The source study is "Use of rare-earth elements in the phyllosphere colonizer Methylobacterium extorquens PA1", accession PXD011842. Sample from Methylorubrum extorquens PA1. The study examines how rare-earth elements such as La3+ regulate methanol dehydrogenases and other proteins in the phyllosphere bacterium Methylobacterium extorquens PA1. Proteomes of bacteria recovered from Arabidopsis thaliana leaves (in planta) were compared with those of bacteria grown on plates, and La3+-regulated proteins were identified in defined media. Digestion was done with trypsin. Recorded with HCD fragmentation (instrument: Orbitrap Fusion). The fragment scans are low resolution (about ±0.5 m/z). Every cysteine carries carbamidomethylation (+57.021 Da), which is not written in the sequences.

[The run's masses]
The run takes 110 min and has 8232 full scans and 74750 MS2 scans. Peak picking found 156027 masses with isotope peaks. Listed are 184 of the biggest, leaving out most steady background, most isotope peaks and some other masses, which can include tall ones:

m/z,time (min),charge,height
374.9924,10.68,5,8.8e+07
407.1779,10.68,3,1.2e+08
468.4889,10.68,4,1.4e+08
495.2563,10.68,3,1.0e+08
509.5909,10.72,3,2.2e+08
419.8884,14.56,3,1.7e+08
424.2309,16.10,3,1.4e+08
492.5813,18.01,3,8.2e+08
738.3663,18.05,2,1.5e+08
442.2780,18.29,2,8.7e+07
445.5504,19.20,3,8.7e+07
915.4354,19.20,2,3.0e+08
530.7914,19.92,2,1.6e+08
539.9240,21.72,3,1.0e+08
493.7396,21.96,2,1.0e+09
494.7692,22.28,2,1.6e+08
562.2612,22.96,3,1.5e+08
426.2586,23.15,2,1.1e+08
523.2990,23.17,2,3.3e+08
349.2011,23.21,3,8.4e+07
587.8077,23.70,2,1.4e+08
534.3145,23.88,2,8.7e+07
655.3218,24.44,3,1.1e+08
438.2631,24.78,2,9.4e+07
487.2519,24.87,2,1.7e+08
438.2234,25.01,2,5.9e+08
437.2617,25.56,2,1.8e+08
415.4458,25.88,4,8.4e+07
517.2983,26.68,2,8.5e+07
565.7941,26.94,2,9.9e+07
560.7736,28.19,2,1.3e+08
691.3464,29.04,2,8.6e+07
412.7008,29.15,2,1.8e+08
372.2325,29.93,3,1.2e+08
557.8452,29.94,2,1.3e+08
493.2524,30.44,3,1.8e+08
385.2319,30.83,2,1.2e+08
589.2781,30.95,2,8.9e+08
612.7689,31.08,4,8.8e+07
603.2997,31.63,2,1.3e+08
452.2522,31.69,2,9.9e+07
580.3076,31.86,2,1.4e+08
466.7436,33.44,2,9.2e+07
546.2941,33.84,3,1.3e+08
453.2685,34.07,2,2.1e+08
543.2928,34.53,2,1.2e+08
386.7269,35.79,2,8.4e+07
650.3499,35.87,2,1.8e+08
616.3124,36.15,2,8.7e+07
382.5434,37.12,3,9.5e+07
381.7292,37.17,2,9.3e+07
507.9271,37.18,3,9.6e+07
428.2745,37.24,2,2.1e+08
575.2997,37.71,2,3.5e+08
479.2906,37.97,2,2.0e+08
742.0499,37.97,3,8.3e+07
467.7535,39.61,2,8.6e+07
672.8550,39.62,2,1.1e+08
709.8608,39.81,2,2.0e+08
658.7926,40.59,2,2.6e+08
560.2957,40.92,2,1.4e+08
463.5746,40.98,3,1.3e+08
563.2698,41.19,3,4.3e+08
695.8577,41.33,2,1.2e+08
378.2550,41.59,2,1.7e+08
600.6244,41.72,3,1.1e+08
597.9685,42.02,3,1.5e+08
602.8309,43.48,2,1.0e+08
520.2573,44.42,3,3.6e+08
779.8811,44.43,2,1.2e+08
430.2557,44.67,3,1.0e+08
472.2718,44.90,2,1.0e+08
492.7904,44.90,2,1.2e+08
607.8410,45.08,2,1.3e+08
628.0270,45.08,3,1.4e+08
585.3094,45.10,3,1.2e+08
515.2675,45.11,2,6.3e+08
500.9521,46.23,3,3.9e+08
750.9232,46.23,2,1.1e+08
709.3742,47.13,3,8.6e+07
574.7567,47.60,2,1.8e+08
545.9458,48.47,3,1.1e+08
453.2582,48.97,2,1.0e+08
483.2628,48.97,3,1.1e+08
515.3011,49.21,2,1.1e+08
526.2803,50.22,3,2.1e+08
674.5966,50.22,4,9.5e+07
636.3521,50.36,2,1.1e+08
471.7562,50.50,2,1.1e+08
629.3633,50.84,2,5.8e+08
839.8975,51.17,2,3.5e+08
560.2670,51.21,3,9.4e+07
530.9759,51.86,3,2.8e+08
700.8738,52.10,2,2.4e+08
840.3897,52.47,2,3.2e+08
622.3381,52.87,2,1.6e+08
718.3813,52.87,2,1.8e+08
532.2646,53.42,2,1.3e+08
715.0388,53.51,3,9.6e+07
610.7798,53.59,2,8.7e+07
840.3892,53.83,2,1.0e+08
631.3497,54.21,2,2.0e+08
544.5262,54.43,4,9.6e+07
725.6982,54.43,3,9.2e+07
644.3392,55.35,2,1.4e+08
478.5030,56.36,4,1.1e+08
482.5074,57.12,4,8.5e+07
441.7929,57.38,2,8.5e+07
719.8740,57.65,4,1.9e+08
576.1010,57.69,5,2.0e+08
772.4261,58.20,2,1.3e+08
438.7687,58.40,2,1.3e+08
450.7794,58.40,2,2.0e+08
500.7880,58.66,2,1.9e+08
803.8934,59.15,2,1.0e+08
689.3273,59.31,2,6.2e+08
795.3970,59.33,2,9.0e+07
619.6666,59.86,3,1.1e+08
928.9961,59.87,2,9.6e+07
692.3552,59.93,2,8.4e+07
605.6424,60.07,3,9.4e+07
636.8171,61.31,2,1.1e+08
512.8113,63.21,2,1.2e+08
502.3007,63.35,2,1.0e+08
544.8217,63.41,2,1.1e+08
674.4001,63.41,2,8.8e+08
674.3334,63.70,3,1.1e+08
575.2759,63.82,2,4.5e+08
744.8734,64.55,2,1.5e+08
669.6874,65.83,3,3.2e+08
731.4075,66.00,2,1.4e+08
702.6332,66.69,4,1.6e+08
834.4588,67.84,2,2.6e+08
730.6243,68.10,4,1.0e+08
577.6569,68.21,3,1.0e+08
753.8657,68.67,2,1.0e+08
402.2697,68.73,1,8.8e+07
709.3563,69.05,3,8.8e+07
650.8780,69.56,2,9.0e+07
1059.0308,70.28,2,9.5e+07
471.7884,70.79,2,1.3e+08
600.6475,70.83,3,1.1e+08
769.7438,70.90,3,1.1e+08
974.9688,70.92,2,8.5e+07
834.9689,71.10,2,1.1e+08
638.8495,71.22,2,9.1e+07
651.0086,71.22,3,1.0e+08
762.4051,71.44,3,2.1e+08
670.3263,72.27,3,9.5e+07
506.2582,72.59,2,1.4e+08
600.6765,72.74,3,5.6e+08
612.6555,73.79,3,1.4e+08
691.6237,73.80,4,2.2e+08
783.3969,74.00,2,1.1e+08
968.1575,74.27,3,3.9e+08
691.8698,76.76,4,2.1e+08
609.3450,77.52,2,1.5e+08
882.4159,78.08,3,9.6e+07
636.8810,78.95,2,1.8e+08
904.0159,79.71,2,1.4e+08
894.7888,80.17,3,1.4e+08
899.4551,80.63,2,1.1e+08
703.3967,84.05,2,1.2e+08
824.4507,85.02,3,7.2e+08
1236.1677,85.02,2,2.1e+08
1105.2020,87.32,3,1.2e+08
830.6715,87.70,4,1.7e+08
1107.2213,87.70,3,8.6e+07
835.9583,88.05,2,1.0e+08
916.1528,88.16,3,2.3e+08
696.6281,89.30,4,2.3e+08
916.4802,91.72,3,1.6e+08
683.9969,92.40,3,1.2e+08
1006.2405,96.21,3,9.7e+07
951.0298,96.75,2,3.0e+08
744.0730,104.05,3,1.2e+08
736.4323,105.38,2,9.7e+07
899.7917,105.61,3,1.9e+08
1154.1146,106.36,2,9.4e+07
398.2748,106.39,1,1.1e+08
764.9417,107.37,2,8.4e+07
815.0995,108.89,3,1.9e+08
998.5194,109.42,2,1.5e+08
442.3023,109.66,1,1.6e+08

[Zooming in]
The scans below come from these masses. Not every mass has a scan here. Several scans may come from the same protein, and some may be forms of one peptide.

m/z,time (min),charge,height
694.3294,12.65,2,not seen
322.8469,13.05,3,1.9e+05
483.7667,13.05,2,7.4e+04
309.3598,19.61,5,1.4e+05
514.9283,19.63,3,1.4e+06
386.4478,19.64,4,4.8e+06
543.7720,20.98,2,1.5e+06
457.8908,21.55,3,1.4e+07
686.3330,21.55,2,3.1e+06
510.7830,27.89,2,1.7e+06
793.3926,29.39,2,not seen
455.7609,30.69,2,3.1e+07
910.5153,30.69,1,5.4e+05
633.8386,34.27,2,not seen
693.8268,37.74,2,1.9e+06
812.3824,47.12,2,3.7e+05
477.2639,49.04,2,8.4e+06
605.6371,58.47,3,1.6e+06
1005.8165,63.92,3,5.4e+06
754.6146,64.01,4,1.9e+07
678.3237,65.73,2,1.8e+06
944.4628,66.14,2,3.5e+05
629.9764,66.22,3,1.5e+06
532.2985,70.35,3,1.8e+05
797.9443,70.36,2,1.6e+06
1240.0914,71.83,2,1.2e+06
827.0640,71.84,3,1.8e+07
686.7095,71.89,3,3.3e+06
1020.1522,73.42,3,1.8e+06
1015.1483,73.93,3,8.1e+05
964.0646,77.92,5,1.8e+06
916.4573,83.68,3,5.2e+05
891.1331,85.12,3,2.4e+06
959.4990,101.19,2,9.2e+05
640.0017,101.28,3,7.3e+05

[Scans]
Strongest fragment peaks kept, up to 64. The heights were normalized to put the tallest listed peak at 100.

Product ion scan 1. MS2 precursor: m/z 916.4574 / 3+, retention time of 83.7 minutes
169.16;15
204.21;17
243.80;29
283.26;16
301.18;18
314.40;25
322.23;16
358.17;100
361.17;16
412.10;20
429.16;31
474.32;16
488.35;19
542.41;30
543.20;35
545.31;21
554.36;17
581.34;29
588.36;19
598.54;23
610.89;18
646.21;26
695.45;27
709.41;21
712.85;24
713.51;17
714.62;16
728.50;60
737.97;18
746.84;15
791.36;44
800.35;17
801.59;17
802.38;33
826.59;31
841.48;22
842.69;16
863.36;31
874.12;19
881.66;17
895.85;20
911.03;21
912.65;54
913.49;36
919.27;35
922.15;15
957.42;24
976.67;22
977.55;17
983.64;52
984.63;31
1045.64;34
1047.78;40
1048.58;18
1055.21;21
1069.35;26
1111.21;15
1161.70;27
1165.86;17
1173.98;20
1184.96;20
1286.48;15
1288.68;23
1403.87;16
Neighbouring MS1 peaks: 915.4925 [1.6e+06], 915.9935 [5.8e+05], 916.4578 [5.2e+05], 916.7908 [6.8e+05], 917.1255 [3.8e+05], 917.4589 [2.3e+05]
Peptide call: LAPEHPYPAALEDCEAAALWLAGPGK - 0.90
From: Alpha/beta hydrolase (BK022_03185, A0A1S1P948, Methylorubrum extorquens)
Peak annotations: 204.21 (y2), 301.18 (y3), 358.17 (y4), 429.16 (y5), 542.41 (y6), 728.50 (y7), 841.48 (y8), 912.65 (y9), 983.64 (y10), 922.15 (y18++), 976.67 (b9), 1047.78 (b10), 283.26 (y3-H2O), 874.12 (b16-H2O++), 913.49 (y9 isotope), 977.55 (b9 isotope), 984.63 (y10 isotope), 1048.58 (b10 isotope)

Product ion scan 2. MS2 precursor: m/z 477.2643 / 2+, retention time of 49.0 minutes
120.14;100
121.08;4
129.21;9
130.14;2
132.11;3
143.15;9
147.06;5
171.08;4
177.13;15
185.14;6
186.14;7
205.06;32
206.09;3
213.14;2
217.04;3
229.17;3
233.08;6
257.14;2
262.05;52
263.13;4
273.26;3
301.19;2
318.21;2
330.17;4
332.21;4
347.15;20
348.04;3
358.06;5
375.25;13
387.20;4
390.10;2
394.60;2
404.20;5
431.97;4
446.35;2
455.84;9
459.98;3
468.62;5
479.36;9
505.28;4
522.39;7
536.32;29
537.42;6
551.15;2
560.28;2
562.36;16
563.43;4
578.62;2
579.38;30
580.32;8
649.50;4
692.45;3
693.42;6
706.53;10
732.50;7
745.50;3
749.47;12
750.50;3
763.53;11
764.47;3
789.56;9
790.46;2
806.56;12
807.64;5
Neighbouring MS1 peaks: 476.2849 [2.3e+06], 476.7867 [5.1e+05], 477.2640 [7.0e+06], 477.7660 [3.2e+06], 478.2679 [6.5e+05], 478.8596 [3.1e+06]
Peptide call: FGGLGFGK(+43.01)K - 0.90
From: 50S ribosomal protein L31 (rpmE, A0A1S1P7M3, Methylorubrum extorquens)
Peak annotations: 147.06 (y1), 318.21 (y2), 522.39 (y4), 579.38 (y5), 692.45 (y6), 749.47 (y7), 806.56 (y8), 205.06 (b2), 129.21 (y1-H2O), 301.19 (y2-NH3), 505.28 (y4-NH3), 562.36 (y5-NH3), 732.50 (y7-NH3), 177.13 (a2), 262.05 (b3 or y4++), 347.15 (y6++ or a4), 375.25 (y3 or b4), 789.56 (y8-NH3 or b8-H2O), 563.43 (y5-NH3 isotope), 580.32 (y5 isotope), 750.50 (y7 isotope), 807.64 (y8 isotope)

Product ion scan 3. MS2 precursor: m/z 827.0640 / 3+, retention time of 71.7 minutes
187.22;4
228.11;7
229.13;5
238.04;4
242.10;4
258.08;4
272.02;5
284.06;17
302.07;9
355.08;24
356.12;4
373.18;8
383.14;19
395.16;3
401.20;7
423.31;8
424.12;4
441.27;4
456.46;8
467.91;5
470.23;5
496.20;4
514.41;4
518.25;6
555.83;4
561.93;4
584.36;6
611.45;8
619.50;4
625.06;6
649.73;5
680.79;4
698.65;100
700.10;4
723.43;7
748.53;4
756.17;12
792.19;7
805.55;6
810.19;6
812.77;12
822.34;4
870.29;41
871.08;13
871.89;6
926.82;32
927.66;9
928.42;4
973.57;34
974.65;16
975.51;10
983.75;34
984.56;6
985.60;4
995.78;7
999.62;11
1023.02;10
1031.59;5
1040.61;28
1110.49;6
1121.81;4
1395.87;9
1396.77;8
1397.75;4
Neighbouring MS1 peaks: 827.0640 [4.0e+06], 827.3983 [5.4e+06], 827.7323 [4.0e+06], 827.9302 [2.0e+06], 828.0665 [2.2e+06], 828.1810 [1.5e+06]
Peptide call: EGDVLNLDIDPSTHPAWTGGEQK - 0.99
From: 50S ribosomal protein L31 (rpmE, A0A1S1P7M3, Methylorubrum extorquens)
Peak annotations: 518.25 (y5), 619.50 (y6), 805.55 (y7), 973.57 (y9), 1110.49 (y10), 555.83 (y10++), 1395.87 (y13), 698.65 (y13++), 756.17 (y14++), 812.77 (y15++), 870.29 (y16++), 926.82 (y17++), 983.75 (y18++), 187.22 (b2), 302.07 (b3), 401.20 (b4), 514.41 (b5), 284.06 (b3-H2O), 383.14 (b4-H2O), 496.20 (b5-H2O), 723.43 (b7-H2O), 373.18 (a4), 974.65 (y9 isotope), 1396.77 (y13 isotope)

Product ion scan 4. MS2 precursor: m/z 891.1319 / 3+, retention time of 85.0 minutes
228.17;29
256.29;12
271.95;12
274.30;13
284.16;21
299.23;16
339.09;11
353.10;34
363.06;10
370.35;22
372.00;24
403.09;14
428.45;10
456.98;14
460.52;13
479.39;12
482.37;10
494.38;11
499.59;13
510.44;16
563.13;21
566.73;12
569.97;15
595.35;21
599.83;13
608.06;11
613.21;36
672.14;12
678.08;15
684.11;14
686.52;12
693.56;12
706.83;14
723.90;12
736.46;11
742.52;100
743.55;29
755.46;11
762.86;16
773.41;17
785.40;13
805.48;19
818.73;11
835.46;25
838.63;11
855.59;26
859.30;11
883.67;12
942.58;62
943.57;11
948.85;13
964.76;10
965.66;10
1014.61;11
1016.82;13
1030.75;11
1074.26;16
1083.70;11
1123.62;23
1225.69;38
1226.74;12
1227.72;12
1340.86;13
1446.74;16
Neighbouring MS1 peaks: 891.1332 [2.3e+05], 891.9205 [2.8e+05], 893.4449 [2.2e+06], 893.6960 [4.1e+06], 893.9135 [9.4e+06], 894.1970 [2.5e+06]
Peptide call: ALNAEIVAAHAAQADPWSLPIEEVR - 0.99
From: Alpha/beta hydrolase (BK022_03185, A0A1S1P948, Methylorubrum extorquens)
Peak annotations: 274.30 (y2), 742.52 (y6), 372.00 (y6++), 855.59 (y7), 428.45 (y7++), 942.58 (y8), 1225.69 (y10), 613.21 (y10++), 1340.86 (y11), 1030.75 (y19++), 299.23 (b3), 370.35 (b4), 566.73 (b12++), 1446.74 (b15), 723.90 (b15++), 965.66 (b19++), 595.35 (b6-NH3), 835.46 (b9-H2O), 743.55 (y6 isotope), 943.57 (y8 isotope), 1226.74 (y10 isotope)

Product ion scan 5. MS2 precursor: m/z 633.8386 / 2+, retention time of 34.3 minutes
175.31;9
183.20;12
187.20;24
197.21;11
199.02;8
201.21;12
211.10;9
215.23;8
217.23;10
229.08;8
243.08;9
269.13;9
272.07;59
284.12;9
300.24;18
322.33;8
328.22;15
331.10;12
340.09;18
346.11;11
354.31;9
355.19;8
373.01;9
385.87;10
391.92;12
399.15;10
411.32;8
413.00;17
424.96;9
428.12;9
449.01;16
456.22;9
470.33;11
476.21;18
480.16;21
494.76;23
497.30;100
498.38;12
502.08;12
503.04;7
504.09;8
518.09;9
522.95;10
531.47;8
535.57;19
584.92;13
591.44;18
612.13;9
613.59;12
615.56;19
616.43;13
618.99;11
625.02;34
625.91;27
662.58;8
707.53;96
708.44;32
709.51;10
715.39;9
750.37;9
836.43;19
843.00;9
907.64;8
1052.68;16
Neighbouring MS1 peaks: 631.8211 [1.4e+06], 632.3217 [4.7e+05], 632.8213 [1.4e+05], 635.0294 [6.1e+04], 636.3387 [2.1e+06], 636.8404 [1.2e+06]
Peptide call: LTSEEPIPPQR - 0.99
From: DUF4174 domain-containing protein (KEC54_12685, A0AAX3WLJ3, Methylorubrum extorquens)
Peak annotations: 175.31 (y1), 497.30 (y4), 707.53 (y6), 354.31 (y6++), 836.43 (y7), 1052.68 (y9), 215.23 (b2), 197.21 (b2-H2O), 284.12 (b3-H2O), 187.20 (a2), 625.02 (precursor-H2O++), 498.38 (y4 isotope), 708.44 (y6 isotope)

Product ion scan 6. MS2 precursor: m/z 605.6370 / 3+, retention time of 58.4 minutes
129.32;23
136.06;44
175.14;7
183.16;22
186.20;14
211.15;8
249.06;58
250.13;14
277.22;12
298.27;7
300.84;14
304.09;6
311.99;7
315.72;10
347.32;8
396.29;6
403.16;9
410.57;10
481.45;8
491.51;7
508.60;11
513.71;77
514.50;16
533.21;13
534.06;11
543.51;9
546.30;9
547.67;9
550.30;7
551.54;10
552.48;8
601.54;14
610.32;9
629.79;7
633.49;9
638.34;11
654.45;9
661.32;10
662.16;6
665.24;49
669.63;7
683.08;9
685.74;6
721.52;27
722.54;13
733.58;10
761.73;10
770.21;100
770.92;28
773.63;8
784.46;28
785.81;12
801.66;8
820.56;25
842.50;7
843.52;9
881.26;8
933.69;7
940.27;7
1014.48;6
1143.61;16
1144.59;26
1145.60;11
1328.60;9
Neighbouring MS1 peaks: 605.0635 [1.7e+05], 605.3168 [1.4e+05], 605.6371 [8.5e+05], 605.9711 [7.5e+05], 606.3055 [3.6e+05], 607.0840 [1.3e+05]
Peptide call: YLPLGKEGDEYFVER - 0.99
From: Cytochrome c-550 PedF (BK022_18165, A0A1S1P1L9, Methylorubrum extorquens)
Peak annotations: 175.14 (y1), 304.09 (y2), 403.16 (y3), 550.30 (y4), 842.50 (y6), 1014.48 (y8), 1143.61 (y9), 1328.60 (y11), 665.24 (y11++), 721.52 (y12++), 481.45 (y12+++), 770.21 (y13++), 513.71 (y13+++), 277.22 (b2), 633.49 (b11++), 533.21 (y4-NH3), 654.45 (b6-H2O), 249.06 (a2), 551.54 (y14+++ or b10++), 136.06 (Imm-Y)

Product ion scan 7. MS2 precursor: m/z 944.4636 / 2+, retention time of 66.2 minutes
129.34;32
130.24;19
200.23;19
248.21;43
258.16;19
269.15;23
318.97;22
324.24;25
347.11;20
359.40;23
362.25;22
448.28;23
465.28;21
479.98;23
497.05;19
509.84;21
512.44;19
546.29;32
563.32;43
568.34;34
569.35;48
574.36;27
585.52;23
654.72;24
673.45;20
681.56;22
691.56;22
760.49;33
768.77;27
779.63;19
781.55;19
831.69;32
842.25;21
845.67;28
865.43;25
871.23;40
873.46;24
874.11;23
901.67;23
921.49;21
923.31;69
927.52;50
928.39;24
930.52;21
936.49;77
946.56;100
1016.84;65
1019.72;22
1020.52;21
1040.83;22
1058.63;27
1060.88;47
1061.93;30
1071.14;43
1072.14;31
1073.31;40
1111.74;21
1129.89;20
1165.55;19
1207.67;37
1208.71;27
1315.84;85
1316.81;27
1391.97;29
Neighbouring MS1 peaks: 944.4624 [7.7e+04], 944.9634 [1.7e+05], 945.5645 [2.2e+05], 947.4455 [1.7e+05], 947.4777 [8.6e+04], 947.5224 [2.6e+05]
Peptide call: MIDHALFDPATIDAETK - 0.99
From: Alpha/beta hydrolase (BK022_03185, A0A1S1P948, Methylorubrum extorquens)
Peak annotations: 248.21 (y2), 448.28 (y4), 563.32 (y5), 1207.67 (y11), 568.34 (b5), 1111.74 (b10), 546.29 (y5-NH3), 760.49 (y7-NH3), 1208.71 (y11 isotope)

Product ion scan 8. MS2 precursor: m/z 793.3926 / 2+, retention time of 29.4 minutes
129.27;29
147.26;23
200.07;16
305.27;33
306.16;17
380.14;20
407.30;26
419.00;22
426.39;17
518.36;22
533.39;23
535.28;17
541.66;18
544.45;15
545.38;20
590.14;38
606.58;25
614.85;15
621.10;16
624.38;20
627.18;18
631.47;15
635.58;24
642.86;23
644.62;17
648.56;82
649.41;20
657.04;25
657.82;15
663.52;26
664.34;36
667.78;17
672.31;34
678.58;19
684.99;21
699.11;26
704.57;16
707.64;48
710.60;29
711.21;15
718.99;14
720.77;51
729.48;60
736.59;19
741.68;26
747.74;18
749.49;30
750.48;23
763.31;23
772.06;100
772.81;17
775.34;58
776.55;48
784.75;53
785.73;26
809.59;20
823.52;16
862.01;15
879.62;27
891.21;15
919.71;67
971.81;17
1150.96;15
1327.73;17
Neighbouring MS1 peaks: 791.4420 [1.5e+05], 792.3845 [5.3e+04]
Peptide call: (+43.01)-AKGTEHPDYHFIK - 0.60; alternatively AK(+43.01)GTEHPDYHFIK - 0.20; alternatively none of these - 0.20
Positional isomers that this scan does not fully resolve.
From: 50S ribosomal protein L31 (rpmE, A0A1S1P7M3, Methylorubrum extorquens), if the peptide is right
Peak annotations for the leading candidate: 147.26 (y1), 407.30 (y3), 544.45 (y4), 707.64 (y5), 919.71 (y7), 672.31 (y11++), 879.62 (b8), 720.77 (b12++), 129.27 (y1-H2O), 736.59 (y12++ or a7), 784.75 (precursor-H2O++)

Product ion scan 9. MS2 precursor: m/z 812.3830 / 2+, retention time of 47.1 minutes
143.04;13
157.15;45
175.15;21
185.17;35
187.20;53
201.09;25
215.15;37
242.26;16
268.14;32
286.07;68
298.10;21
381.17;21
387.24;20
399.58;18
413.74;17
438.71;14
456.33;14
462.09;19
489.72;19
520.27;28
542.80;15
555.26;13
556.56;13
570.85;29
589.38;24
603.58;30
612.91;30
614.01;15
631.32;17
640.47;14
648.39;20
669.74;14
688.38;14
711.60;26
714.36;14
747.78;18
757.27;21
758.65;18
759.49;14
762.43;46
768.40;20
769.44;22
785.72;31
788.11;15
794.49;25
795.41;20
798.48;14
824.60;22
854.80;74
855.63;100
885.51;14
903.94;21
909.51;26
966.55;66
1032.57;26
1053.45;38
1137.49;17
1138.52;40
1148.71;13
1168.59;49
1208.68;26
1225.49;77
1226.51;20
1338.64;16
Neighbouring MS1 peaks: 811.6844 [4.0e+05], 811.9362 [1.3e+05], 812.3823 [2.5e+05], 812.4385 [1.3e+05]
Peptide call: AITIGDSGFNQNCAR - 0.99
From: Cytochrome c-550 PedF (BK022_18165, A0A1S1P1L9, Methylorubrum extorquens)
Peak annotations: 175.15 (y1), 520.27 (y4), 648.39 (y5), 762.43 (y6), 909.51 (y7), 966.55 (y8), 1053.45 (y9), 1168.59 (y10), 1225.49 (y11), 1338.64 (y12), 669.74 (y12++), 185.17 (b2), 286.07 (b3), 456.33 (b5), 631.32 (y5-NH3), 268.14 (b3-H2O), 381.17 (b4-H2O), 640.47 (b7-H2O), 157.15 (a2 or y1-H2O), 1226.51 (y11 isotope)

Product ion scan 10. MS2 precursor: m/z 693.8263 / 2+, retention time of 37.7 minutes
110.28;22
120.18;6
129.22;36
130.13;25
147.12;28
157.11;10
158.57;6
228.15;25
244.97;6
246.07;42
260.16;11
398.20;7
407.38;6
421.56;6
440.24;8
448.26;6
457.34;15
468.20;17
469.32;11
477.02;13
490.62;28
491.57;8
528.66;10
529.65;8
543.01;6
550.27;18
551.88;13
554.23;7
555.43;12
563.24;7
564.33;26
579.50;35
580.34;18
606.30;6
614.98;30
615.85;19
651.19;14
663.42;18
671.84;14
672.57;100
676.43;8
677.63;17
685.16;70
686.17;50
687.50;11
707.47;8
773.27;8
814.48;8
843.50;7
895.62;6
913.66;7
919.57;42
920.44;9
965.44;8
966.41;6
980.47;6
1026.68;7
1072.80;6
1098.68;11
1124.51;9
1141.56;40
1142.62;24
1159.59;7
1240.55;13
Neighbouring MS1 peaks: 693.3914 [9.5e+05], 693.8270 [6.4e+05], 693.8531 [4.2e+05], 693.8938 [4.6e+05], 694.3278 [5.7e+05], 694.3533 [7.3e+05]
Peptide call: unassigned

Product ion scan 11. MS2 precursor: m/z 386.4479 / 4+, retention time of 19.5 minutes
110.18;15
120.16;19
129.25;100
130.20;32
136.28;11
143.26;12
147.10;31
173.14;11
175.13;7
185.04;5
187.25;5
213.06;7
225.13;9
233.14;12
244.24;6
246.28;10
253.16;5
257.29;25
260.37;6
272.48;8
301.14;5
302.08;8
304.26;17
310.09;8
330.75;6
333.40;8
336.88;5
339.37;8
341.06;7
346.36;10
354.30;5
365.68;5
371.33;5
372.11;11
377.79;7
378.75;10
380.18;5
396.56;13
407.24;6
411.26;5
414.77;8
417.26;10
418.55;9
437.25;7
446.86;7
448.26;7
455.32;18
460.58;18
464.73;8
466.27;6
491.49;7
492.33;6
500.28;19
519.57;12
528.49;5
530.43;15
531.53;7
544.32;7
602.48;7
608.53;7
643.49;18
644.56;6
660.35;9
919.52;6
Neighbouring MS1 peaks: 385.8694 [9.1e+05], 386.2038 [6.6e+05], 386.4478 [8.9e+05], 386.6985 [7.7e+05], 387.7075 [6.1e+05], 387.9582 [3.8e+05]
Peptide call: AKGTEHPDYHFIK - 0.99
From: 50S ribosomal protein L31 (rpmE, A0A1S1P7M3, Methylorubrum extorquens)
Peak annotations: 147.10 (y1), 260.37 (y2), 407.24 (y3), 544.32 (y4), 919.52 (y7), 460.58 (y7++), 257.29 (b3), 244.24 (b5++), 418.55 (b8++), 500.28 (b9++), 129.25 (b3++ or y1-H2O), 110.18 (Imm-H), 120.16 (Imm-F), 136.28 (Imm-Y)

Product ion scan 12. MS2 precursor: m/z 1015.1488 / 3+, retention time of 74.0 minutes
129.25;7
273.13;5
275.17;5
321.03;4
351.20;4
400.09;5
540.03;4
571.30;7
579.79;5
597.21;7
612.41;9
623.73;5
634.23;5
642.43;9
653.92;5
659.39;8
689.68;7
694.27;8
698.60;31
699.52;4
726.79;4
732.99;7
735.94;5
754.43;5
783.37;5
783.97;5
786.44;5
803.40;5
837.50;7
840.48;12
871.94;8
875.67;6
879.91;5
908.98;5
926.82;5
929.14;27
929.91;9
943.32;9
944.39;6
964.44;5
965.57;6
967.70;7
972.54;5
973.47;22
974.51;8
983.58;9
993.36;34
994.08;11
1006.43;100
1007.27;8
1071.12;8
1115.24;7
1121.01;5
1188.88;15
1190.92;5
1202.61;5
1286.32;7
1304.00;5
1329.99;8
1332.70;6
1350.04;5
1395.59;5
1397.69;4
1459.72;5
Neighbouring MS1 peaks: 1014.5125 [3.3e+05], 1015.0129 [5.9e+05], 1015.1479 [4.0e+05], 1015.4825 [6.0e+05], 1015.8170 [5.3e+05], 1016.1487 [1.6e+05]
Peptide call: (+27.99)-STYGKEGDVLNLDIDPSTHPAWTGGEQK - 0.35; alternatively none of these - 0.65
From: 50S ribosomal protein L31 (rpmE, A0A1S1P7M3, Methylorubrum extorquens), if the peptide is right
Peak annotations: 275.17 (y2), 973.47 (y9), 1395.59 (y13), 698.60 (y13++), 983.58 (y18++), 1332.70 (y25++), 943.32 (y26+++), 694.27 (b6), 965.57 (b9), 967.70 (b18++), 612.41 (y17-H2O+++ or y17-NH3+++), 974.51 (y9 isotope)

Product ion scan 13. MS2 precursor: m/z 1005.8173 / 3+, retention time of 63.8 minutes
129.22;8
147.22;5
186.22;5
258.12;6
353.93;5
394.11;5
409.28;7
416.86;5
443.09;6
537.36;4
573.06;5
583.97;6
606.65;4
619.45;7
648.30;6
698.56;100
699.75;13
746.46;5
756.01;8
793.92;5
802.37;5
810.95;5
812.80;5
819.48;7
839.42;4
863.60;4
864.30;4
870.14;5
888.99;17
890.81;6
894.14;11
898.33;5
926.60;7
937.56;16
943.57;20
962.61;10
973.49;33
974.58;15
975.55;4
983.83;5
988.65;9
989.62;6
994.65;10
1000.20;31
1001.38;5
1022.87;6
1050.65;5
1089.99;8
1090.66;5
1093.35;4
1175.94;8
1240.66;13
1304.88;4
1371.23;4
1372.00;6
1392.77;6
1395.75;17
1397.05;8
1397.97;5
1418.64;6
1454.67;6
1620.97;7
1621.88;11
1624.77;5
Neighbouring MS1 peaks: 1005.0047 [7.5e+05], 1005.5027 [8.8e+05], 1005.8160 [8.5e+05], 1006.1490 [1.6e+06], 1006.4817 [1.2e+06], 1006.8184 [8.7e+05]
Against scan 3, the neutral mass is about 536.26 Da heavier. The peaks in common include scan 3's y6, y9, y13, y13++, y14++, y17++ and y18++. Moved by the same mass: that scan's b4 to 937.56 (b9 here), b5 to 1050.65 (b10 here).
Peptide call: STYGKEGDVLNLDIDPSTHPAWTGGEQK - 0.99
From: 50S ribosomal protein L31 (rpmE, A0A1S1P7M3, Methylorubrum extorquens)
Peak annotations: 147.22 (y1), 619.45 (y6), 973.49 (y9), 1395.75 (y13), 698.56 (y13++), 756.01 (y14++), 926.60 (y17++), 983.83 (y18++), 1089.99 (y20++), 1175.94 (y22++), 888.99 (y25+++), 943.57 (y26+++), 409.28 (b4), 537.36 (b5), 937.56 (b9), 1050.65 (b10), 1392.77 (b13), 1620.97 (b15), 810.95 (b15++), 1371.23 (b26++), 129.22 (y1-H2O), 648.30 (b6-H2O), 894.14 (b17-H2O++), 1000.20 (precursor-H2O+++), 974.58 (y9 isotope)

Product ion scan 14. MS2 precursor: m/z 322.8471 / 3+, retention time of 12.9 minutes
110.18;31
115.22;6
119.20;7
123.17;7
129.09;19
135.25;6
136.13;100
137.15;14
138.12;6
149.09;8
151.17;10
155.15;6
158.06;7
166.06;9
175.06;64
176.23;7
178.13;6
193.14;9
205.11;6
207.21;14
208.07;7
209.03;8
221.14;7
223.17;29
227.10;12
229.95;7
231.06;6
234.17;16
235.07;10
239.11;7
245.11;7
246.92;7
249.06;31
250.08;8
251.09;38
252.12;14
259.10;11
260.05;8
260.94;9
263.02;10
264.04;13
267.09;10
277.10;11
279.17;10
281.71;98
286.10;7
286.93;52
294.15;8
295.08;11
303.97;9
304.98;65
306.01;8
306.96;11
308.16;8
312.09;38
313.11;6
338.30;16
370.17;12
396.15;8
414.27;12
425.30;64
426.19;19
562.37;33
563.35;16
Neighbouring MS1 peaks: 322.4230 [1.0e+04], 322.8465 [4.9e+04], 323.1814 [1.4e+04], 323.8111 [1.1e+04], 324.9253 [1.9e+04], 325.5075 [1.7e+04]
Peptide call: GAYLHIHR - 0.99
From: Alpha/beta hydrolase (BK022_03185, A0A1S1P948, Methylorubrum extorquens)
Peak annotations: 175.06 (y1), 312.09 (y2), 425.30 (y3), 562.37 (y4), 281.71 (y4++), 338.30 (y5++), 129.09 (b2), 294.15 (y2-H2O), 110.18 (Imm-H), 136.13 (Imm-Y), 426.19 (y3 isotope), 563.35 (y4 isotope)

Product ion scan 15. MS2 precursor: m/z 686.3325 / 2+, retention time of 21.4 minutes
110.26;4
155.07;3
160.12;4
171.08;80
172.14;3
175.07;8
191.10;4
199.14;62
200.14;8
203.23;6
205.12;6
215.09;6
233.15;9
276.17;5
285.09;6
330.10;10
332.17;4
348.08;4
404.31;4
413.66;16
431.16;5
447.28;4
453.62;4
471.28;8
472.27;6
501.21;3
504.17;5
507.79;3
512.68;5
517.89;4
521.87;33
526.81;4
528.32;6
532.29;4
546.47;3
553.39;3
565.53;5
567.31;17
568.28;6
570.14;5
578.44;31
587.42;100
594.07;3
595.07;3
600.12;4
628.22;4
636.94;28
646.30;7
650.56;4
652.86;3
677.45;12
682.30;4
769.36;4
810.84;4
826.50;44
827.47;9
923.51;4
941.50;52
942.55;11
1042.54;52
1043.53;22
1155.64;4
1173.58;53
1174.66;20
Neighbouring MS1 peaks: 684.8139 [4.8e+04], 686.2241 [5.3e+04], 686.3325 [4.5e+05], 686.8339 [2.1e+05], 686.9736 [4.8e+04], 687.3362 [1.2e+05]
Peptide call: VVMTDGSDYKTR - 0.99
From: 50S ribosomal protein L31 (rpmE, A0A1S1P7M3, Methylorubrum extorquens)
Peak annotations: 175.07 (y1), 276.17 (y2), 404.31 (y3), 567.31 (y4), 682.30 (y5), 769.36 (y6), 826.50 (y7), 413.66 (y7++), 941.50 (y8), 471.28 (y8++), 1042.54 (y9), 521.87 (y9++), 1173.58 (y10), 587.42 (y10++), 636.94 (y11++), 199.14 (b2), 330.10 (b3), 431.16 (b4), 923.51 (y8-H2O), 578.44 (y10-H2O++), 528.32 (b5-H2O), 171.08 (a2), 677.45 (precursor-H2O++), 568.28 (y4 isotope), 827.47 (y7 isotope), 942.55 (y8 isotope), 1043.53 (y9 isotope), 1174.66 (y10 isotope)

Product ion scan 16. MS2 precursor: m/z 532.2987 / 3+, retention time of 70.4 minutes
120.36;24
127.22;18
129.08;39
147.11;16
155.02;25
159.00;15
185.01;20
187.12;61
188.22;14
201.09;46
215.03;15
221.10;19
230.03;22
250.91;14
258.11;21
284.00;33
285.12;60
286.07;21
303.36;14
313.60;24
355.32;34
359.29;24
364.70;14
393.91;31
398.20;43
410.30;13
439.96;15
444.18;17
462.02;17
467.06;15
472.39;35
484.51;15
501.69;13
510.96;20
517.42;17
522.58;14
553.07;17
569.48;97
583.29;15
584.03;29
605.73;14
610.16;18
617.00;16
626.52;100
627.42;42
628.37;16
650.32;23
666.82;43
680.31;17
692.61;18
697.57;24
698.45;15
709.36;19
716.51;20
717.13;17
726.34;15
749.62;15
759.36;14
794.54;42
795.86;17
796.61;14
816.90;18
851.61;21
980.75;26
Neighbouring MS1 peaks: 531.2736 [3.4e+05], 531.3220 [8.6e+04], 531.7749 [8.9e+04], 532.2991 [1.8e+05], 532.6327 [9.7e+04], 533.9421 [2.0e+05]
Peptide call: AETVTIEGPAGPLALR - 0.99
From: Alpha/beta hydrolase (BK022_03185, A0A1S1P948, Methylorubrum extorquens)
Peak annotations: 359.29 (y3), 472.39 (y4), 569.48 (y5), 626.52 (y6), 697.57 (y7), 794.54 (y8), 398.20 (y8++), 851.61 (y9), 980.75 (y10), 201.09 (b2), 716.51 (a7), 627.42 (y6 isotope)

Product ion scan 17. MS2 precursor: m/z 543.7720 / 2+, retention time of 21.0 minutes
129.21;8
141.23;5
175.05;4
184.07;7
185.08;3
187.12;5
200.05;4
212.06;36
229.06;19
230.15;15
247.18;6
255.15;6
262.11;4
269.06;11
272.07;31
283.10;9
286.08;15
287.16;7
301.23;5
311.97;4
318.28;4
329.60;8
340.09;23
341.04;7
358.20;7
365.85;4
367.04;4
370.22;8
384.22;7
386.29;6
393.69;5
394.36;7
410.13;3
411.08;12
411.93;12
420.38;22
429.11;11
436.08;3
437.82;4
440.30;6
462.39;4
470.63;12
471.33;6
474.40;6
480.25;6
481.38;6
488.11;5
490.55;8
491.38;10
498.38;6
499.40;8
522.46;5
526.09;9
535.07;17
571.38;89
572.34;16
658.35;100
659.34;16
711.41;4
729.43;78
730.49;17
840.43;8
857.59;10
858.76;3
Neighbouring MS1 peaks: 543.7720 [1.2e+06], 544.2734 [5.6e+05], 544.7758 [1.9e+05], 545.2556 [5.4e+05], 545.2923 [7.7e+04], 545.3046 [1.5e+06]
Peptide call: AGTQASPAMPR - 0.99
From: Alpha/beta hydrolase (BK022_03185, A0A1S1P948, Methylorubrum extorquens)
Peak annotations: 175.05 (y1), 272.07 (y2), 474.40 (y4), 571.38 (y5), 286.08 (y5++), 658.35 (y6), 729.43 (y7), 857.59 (y8), 129.21 (b2), 358.20 (b4), 429.11 (b5), 255.15 (y2-NH3), 386.29 (y3-NH3), 711.41 (y7-H2O), 840.43 (y8-NH3), 420.38 (y8-H2O++), 212.06 (b3-H2O), 340.09 (b4-H2O), 498.38 (b6-H2O), 535.07 (precursor-H2O++), 572.34 (y5 isotope), 659.34 (y6 isotope), 730.49 (y7 isotope), 858.76 (y8 isotope)

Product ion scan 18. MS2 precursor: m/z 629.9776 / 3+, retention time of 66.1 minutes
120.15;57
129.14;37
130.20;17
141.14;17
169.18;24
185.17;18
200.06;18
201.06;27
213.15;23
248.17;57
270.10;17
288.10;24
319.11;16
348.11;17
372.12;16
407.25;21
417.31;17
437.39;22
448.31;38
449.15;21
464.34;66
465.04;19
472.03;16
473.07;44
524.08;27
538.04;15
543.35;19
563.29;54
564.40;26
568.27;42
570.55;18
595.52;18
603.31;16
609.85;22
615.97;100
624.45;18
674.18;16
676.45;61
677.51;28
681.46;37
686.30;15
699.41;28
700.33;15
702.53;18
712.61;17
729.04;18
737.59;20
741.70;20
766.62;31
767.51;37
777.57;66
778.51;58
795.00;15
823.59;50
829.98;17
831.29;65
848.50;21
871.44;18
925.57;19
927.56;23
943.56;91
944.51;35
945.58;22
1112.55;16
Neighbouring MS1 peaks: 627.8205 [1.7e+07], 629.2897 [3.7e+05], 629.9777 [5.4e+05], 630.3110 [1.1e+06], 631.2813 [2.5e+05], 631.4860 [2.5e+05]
Same neutral mass as scan 7, at another charge and at about the same time. Recurring here: that scan's b5, y2, y4 and y5.
Peptide call: MIDHALFDPATIDAETK - 0.99
From: Alpha/beta hydrolase (BK022_03185, A0A1S1P948, Methylorubrum extorquens)
Peak annotations: 248.17 (y2), 448.31 (y4), 563.29 (y5), 676.45 (y6), 777.57 (y7), 848.50 (y8), 568.27 (b5), 681.46 (b6), 943.56 (b8), 871.44 (b16++), 129.14 (y1-H2O), 595.52 (y11-H2O++), 120.15 (Imm-F), 564.40 (y5 isotope), 677.51 (y6 isotope), 944.51 (b8 isotope)

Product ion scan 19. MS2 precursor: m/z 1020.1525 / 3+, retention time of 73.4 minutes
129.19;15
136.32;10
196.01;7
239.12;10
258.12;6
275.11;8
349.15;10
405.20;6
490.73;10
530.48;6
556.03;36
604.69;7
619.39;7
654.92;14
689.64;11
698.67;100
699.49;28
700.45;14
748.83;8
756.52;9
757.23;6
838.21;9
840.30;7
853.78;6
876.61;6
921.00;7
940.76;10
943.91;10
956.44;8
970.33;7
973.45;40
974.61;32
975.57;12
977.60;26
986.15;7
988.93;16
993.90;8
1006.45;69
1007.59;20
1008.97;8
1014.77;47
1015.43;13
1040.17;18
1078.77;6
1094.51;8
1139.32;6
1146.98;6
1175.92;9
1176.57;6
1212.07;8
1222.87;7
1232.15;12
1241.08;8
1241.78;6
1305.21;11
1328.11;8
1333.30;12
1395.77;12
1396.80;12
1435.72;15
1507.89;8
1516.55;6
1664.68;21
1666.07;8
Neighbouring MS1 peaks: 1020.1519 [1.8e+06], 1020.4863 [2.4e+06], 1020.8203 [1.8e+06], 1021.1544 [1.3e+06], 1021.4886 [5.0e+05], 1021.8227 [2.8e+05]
Peptide call: (+43.01)-STYGKEGDVLNLDIDPSTHPAWTGGEQK - 0.20; alternatively STYGK(+43.01)EGDVLNLDIDPSTHPAWTGGEQK - 0.15; alternatively none of these - 0.65
Positional isomers that this scan does not fully resolve.
From: 50S ribosomal protein L31 (rpmE, A0A1S1P7M3, Methylorubrum extorquens), if the peptide is right
Peak annotations for the leading candidate: 275.11 (y2), 619.39 (y6), 876.61 (y8), 973.45 (y9), 556.03 (y10++), 1395.77 (y13), 698.67 (y13++), 1040.17 (y19++), 1146.98 (y21++), 1175.92 (y22++), 490.73 (b9++), 1435.72 (b13), 1328.11 (b25++), 129.19 (y1-H2O), 258.12 (y2-NH3), 956.44 (y9-NH3), 1212.07 (b22-NH3++ or b22-H2O++), 136.32 (Imm-Y), 1396.80 (y13 isotope)

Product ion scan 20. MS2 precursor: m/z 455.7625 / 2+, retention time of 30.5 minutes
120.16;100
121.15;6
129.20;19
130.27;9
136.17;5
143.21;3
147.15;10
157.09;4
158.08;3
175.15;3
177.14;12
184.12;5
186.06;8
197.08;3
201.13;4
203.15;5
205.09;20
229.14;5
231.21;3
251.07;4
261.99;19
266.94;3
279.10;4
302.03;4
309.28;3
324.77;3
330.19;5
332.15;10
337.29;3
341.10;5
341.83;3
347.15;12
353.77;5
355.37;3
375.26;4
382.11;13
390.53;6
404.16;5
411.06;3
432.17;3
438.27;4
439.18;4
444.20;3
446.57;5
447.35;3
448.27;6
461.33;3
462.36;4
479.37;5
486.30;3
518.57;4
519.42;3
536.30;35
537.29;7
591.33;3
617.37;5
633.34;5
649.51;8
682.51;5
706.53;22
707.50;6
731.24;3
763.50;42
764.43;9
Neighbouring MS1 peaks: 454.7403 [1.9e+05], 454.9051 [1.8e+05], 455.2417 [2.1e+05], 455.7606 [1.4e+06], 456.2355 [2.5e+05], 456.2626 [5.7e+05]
Relative to scan 2, this peptide measures about 43.00 Da lighter. Recurring here: scan 2's b2 and y1. Shifted by that mass: that scan's y4 to 479.37, y5 to 536.30, y6 to 649.51, y7 to 706.53, y8 to 763.50.
Peptide call: FGGLGFGKK - 0.99
From: 50S ribosomal protein L31 (rpmE, A0A1S1P7M3, Methylorubrum extorquens)
Peak annotations: 147.15 (y1), 332.15 (y3), 479.37 (y4), 536.30 (y5), 649.51 (y6), 706.53 (y7), 763.50 (y8), 382.11 (y8++), 205.09 (b2), 261.99 (b3), 375.26 (b4), 432.17 (b5), 129.20 (y1-H2O), 177.14 (a2), 537.29 (y5 isotope), 707.50 (y7 isotope)

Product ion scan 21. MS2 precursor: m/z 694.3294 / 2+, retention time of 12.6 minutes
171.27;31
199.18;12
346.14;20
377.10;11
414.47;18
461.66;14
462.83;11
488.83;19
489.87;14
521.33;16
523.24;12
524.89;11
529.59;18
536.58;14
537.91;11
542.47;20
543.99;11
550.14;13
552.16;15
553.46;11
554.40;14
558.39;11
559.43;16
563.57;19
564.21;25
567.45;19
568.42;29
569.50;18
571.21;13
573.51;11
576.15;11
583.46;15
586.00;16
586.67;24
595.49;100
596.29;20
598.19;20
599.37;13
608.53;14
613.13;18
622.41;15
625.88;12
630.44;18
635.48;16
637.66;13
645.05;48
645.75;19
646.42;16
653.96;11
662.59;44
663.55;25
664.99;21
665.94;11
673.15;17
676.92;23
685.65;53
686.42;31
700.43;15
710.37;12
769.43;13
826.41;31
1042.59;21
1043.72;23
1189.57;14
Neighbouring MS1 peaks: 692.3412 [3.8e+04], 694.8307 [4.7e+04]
Compared with scan 15, this peptide measures about 15.99 Da heavier. Shared peaks include that scan's b2, y4, y6, y7 and y9. Shifted by that mass, divided by the ion's charge: scan 15's b3 to 346.14, y10 to 1189.57, y10++ to 595.49, y11++ to 645.05.
Peptide call: VVM(+15.99)TDGSDYKTR - 0.95
From: 50S ribosomal protein L31 (rpmE, A0A1S1P7M3, Methylorubrum extorquens)
Peak annotations: 567.45 (y4), 769.43 (y6), 826.41 (y7), 1042.59 (y9), 1189.57 (y10), 595.49 (y10++), 645.05 (y11++), 199.18 (b2), 346.14 (b3), 171.27 (a2), 685.65 (precursor-H2O++)

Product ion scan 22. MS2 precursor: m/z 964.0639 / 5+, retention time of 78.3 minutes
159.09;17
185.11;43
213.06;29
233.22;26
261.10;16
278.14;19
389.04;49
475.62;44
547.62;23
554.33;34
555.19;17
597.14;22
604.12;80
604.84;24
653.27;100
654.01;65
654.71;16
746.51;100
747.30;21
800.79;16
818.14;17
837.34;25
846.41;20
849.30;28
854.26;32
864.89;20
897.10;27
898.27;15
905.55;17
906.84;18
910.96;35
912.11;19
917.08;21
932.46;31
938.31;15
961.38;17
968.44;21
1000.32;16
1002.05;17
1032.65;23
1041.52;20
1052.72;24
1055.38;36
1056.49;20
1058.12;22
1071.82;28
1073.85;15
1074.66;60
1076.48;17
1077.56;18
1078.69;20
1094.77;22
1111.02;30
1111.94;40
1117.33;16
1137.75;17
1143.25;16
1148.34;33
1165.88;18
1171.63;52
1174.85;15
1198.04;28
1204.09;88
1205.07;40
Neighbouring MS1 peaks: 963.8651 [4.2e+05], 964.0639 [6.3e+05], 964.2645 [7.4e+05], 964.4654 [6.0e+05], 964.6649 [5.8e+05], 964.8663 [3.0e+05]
Peptide call: no confident match

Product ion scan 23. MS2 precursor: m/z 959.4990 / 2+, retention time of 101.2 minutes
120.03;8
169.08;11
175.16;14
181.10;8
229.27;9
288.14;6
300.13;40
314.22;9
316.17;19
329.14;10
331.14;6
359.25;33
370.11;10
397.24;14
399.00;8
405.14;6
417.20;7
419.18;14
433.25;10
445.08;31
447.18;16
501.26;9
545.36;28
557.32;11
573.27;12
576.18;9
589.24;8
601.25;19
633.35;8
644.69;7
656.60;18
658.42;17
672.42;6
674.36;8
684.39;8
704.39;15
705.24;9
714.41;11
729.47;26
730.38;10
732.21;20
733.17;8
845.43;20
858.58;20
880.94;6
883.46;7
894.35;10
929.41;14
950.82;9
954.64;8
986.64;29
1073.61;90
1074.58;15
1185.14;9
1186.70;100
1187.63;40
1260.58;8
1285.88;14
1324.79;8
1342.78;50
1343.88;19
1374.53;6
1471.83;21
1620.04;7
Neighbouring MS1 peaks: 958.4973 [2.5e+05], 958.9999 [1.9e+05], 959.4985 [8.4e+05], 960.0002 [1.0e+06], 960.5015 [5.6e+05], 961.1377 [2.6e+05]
Peptide call: MPAFEGVLSQEALWAIR - 0.99
From: Cytochrome c-550 PedF (BK022_18165, A0A1S1P1L9, Methylorubrum extorquens)
Peak annotations: 175.16 (y1), 288.14 (y2), 359.25 (y3), 545.36 (y4), 658.42 (y5), 729.47 (y6), 858.58 (y7), 986.64 (y8), 1073.61 (y9), 1186.70 (y10), 1285.88 (y11), 1342.78 (y12), 1471.83 (y13), 894.35 (y16++), 229.27 (b2), 300.13 (b3), 447.18 (b4), 576.18 (b5), 633.35 (b6), 845.43 (b8), 1260.58 (b12), 1324.79 (y12-H2O), 714.41 (b7-H2O), 419.18 (a4), 704.39 (a7), 950.82 (precursor-H2O++), 120.03 (Imm-F), 730.38 (y6 isotope), 1074.58 (y9 isotope), 1187.63 (y10 isotope), 1343.88 (y12 isotope)

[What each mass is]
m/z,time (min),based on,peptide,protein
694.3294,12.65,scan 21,VVM(+15.99)TDGSDYKTR,rpmE
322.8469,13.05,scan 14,GAYLHIHR,Alpha/beta hydrolase (A0A1S1P948)
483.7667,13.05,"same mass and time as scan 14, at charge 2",GAYLHIHR,Alpha/beta hydrolase (A0A1S1P948)
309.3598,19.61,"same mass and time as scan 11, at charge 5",AKGTEHPDYHFIK,rpmE
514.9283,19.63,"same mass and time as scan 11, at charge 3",AKGTEHPDYHFIK,rpmE
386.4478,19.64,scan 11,AKGTEHPDYHFIK,rpmE
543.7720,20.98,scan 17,AGTQASPAMPR,Alpha/beta hydrolase (A0A1S1P948)
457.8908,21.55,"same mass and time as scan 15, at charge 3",VVMTDGSDYKTR,rpmE
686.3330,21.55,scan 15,VVMTDGSDYKTR,rpmE
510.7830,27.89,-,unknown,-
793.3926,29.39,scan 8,(+43.01)-AKGTEHPDYHFIK (uncertain),"rpmE, if the peptide is right"
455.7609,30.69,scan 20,FGGLGFGKK,rpmE
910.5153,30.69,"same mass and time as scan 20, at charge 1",FGGLGFGKK,rpmE
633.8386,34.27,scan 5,LTSEEPIPPQR,DUF4174 domain-containing protein (A0AAX3WLJ3)
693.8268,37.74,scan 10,unknown,-
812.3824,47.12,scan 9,AITIGDSGFNQNCAR,Cytochrome c-550 PedF (A0A1S1P1L9)
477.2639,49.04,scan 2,FGGLGFGK(+43.01)K,rpmE
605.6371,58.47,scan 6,YLPLGKEGDEYFVER,Cytochrome c-550 PedF (A0A1S1P1L9)
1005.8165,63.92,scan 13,STYGKEGDVLNLDIDPSTHPAWTGGEQK,rpmE
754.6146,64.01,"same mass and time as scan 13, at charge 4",STYGKEGDVLNLDIDPSTHPAWTGGEQK,rpmE
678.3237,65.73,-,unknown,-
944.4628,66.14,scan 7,MIDHALFDPATIDAETK,Alpha/beta hydrolase (A0A1S1P948)
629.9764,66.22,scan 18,MIDHALFDPATIDAETK,Alpha/beta hydrolase (A0A1S1P948)
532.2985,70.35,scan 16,AETVTIEGPAGPLALR,Alpha/beta hydrolase (A0A1S1P948)
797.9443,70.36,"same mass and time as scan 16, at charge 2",AETVTIEGPAGPLALR,Alpha/beta hydrolase (A0A1S1P948)
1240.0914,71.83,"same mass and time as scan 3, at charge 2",EGDVLNLDIDPSTHPAWTGGEQK,rpmE
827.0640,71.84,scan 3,EGDVLNLDIDPSTHPAWTGGEQK,rpmE
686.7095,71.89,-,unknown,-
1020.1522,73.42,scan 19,(+43.01)-STYGKEGDVLNLDIDPSTHPAWTGGEQK (only a guess),"rpmE, if the peptide is right"
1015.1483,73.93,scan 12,(+27.99)-STYGKEGDVLNLDIDPSTHPAWTGGEQK (only a guess),"rpmE, if the peptide is right"
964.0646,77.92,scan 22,unknown,-
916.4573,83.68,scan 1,LAPEHPYPAALEDCEAAALWLAGPGK,Alpha/beta hydrolase (A0A1S1P948)
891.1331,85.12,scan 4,ALNAEIVAAHAAQADPWSLPIEEVR,Alpha/beta hydrolase (A0A1S1P948)
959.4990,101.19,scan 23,MPAFEGVLSQEALWAIR,Cytochrome c-550 PedF (A0A1S1P1L9)
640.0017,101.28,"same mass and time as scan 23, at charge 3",MPAFEGVLSQEALWAIR,Cytochrome c-550 PedF (A0A1S1P1L9)

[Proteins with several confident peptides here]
- Scans 1, 4, 7, 14, 16, 17 and 18: 6 peptides of Alpha/beta hydrolase (BK022_03185, A0A1S1P948, Methylorubrum extorquens). These scans cover residues 1-42, 47-57, 61-76, 86-93 and 126-151 of its 316 residues.
- Scans 2, 3, 11, 13, 15, 20 and 21: 5 peptides of 50S ribosomal protein L31 (rpmE, A0A1S1P7M3, Methylorubrum extorquens). These scans cover residues 9-61 and 76-84 of its 84 residues. Scans 8, 12 and 19 may belong here too.
- Scans 6, 9 and 23: 3 peptides of Cytochrome c-550 PedF (BK022_18165, A0A1S1P1L9, Methylorubrum extorquens). These scans cover residues 57-71, 88-102 and 115-131 of its 140 residues.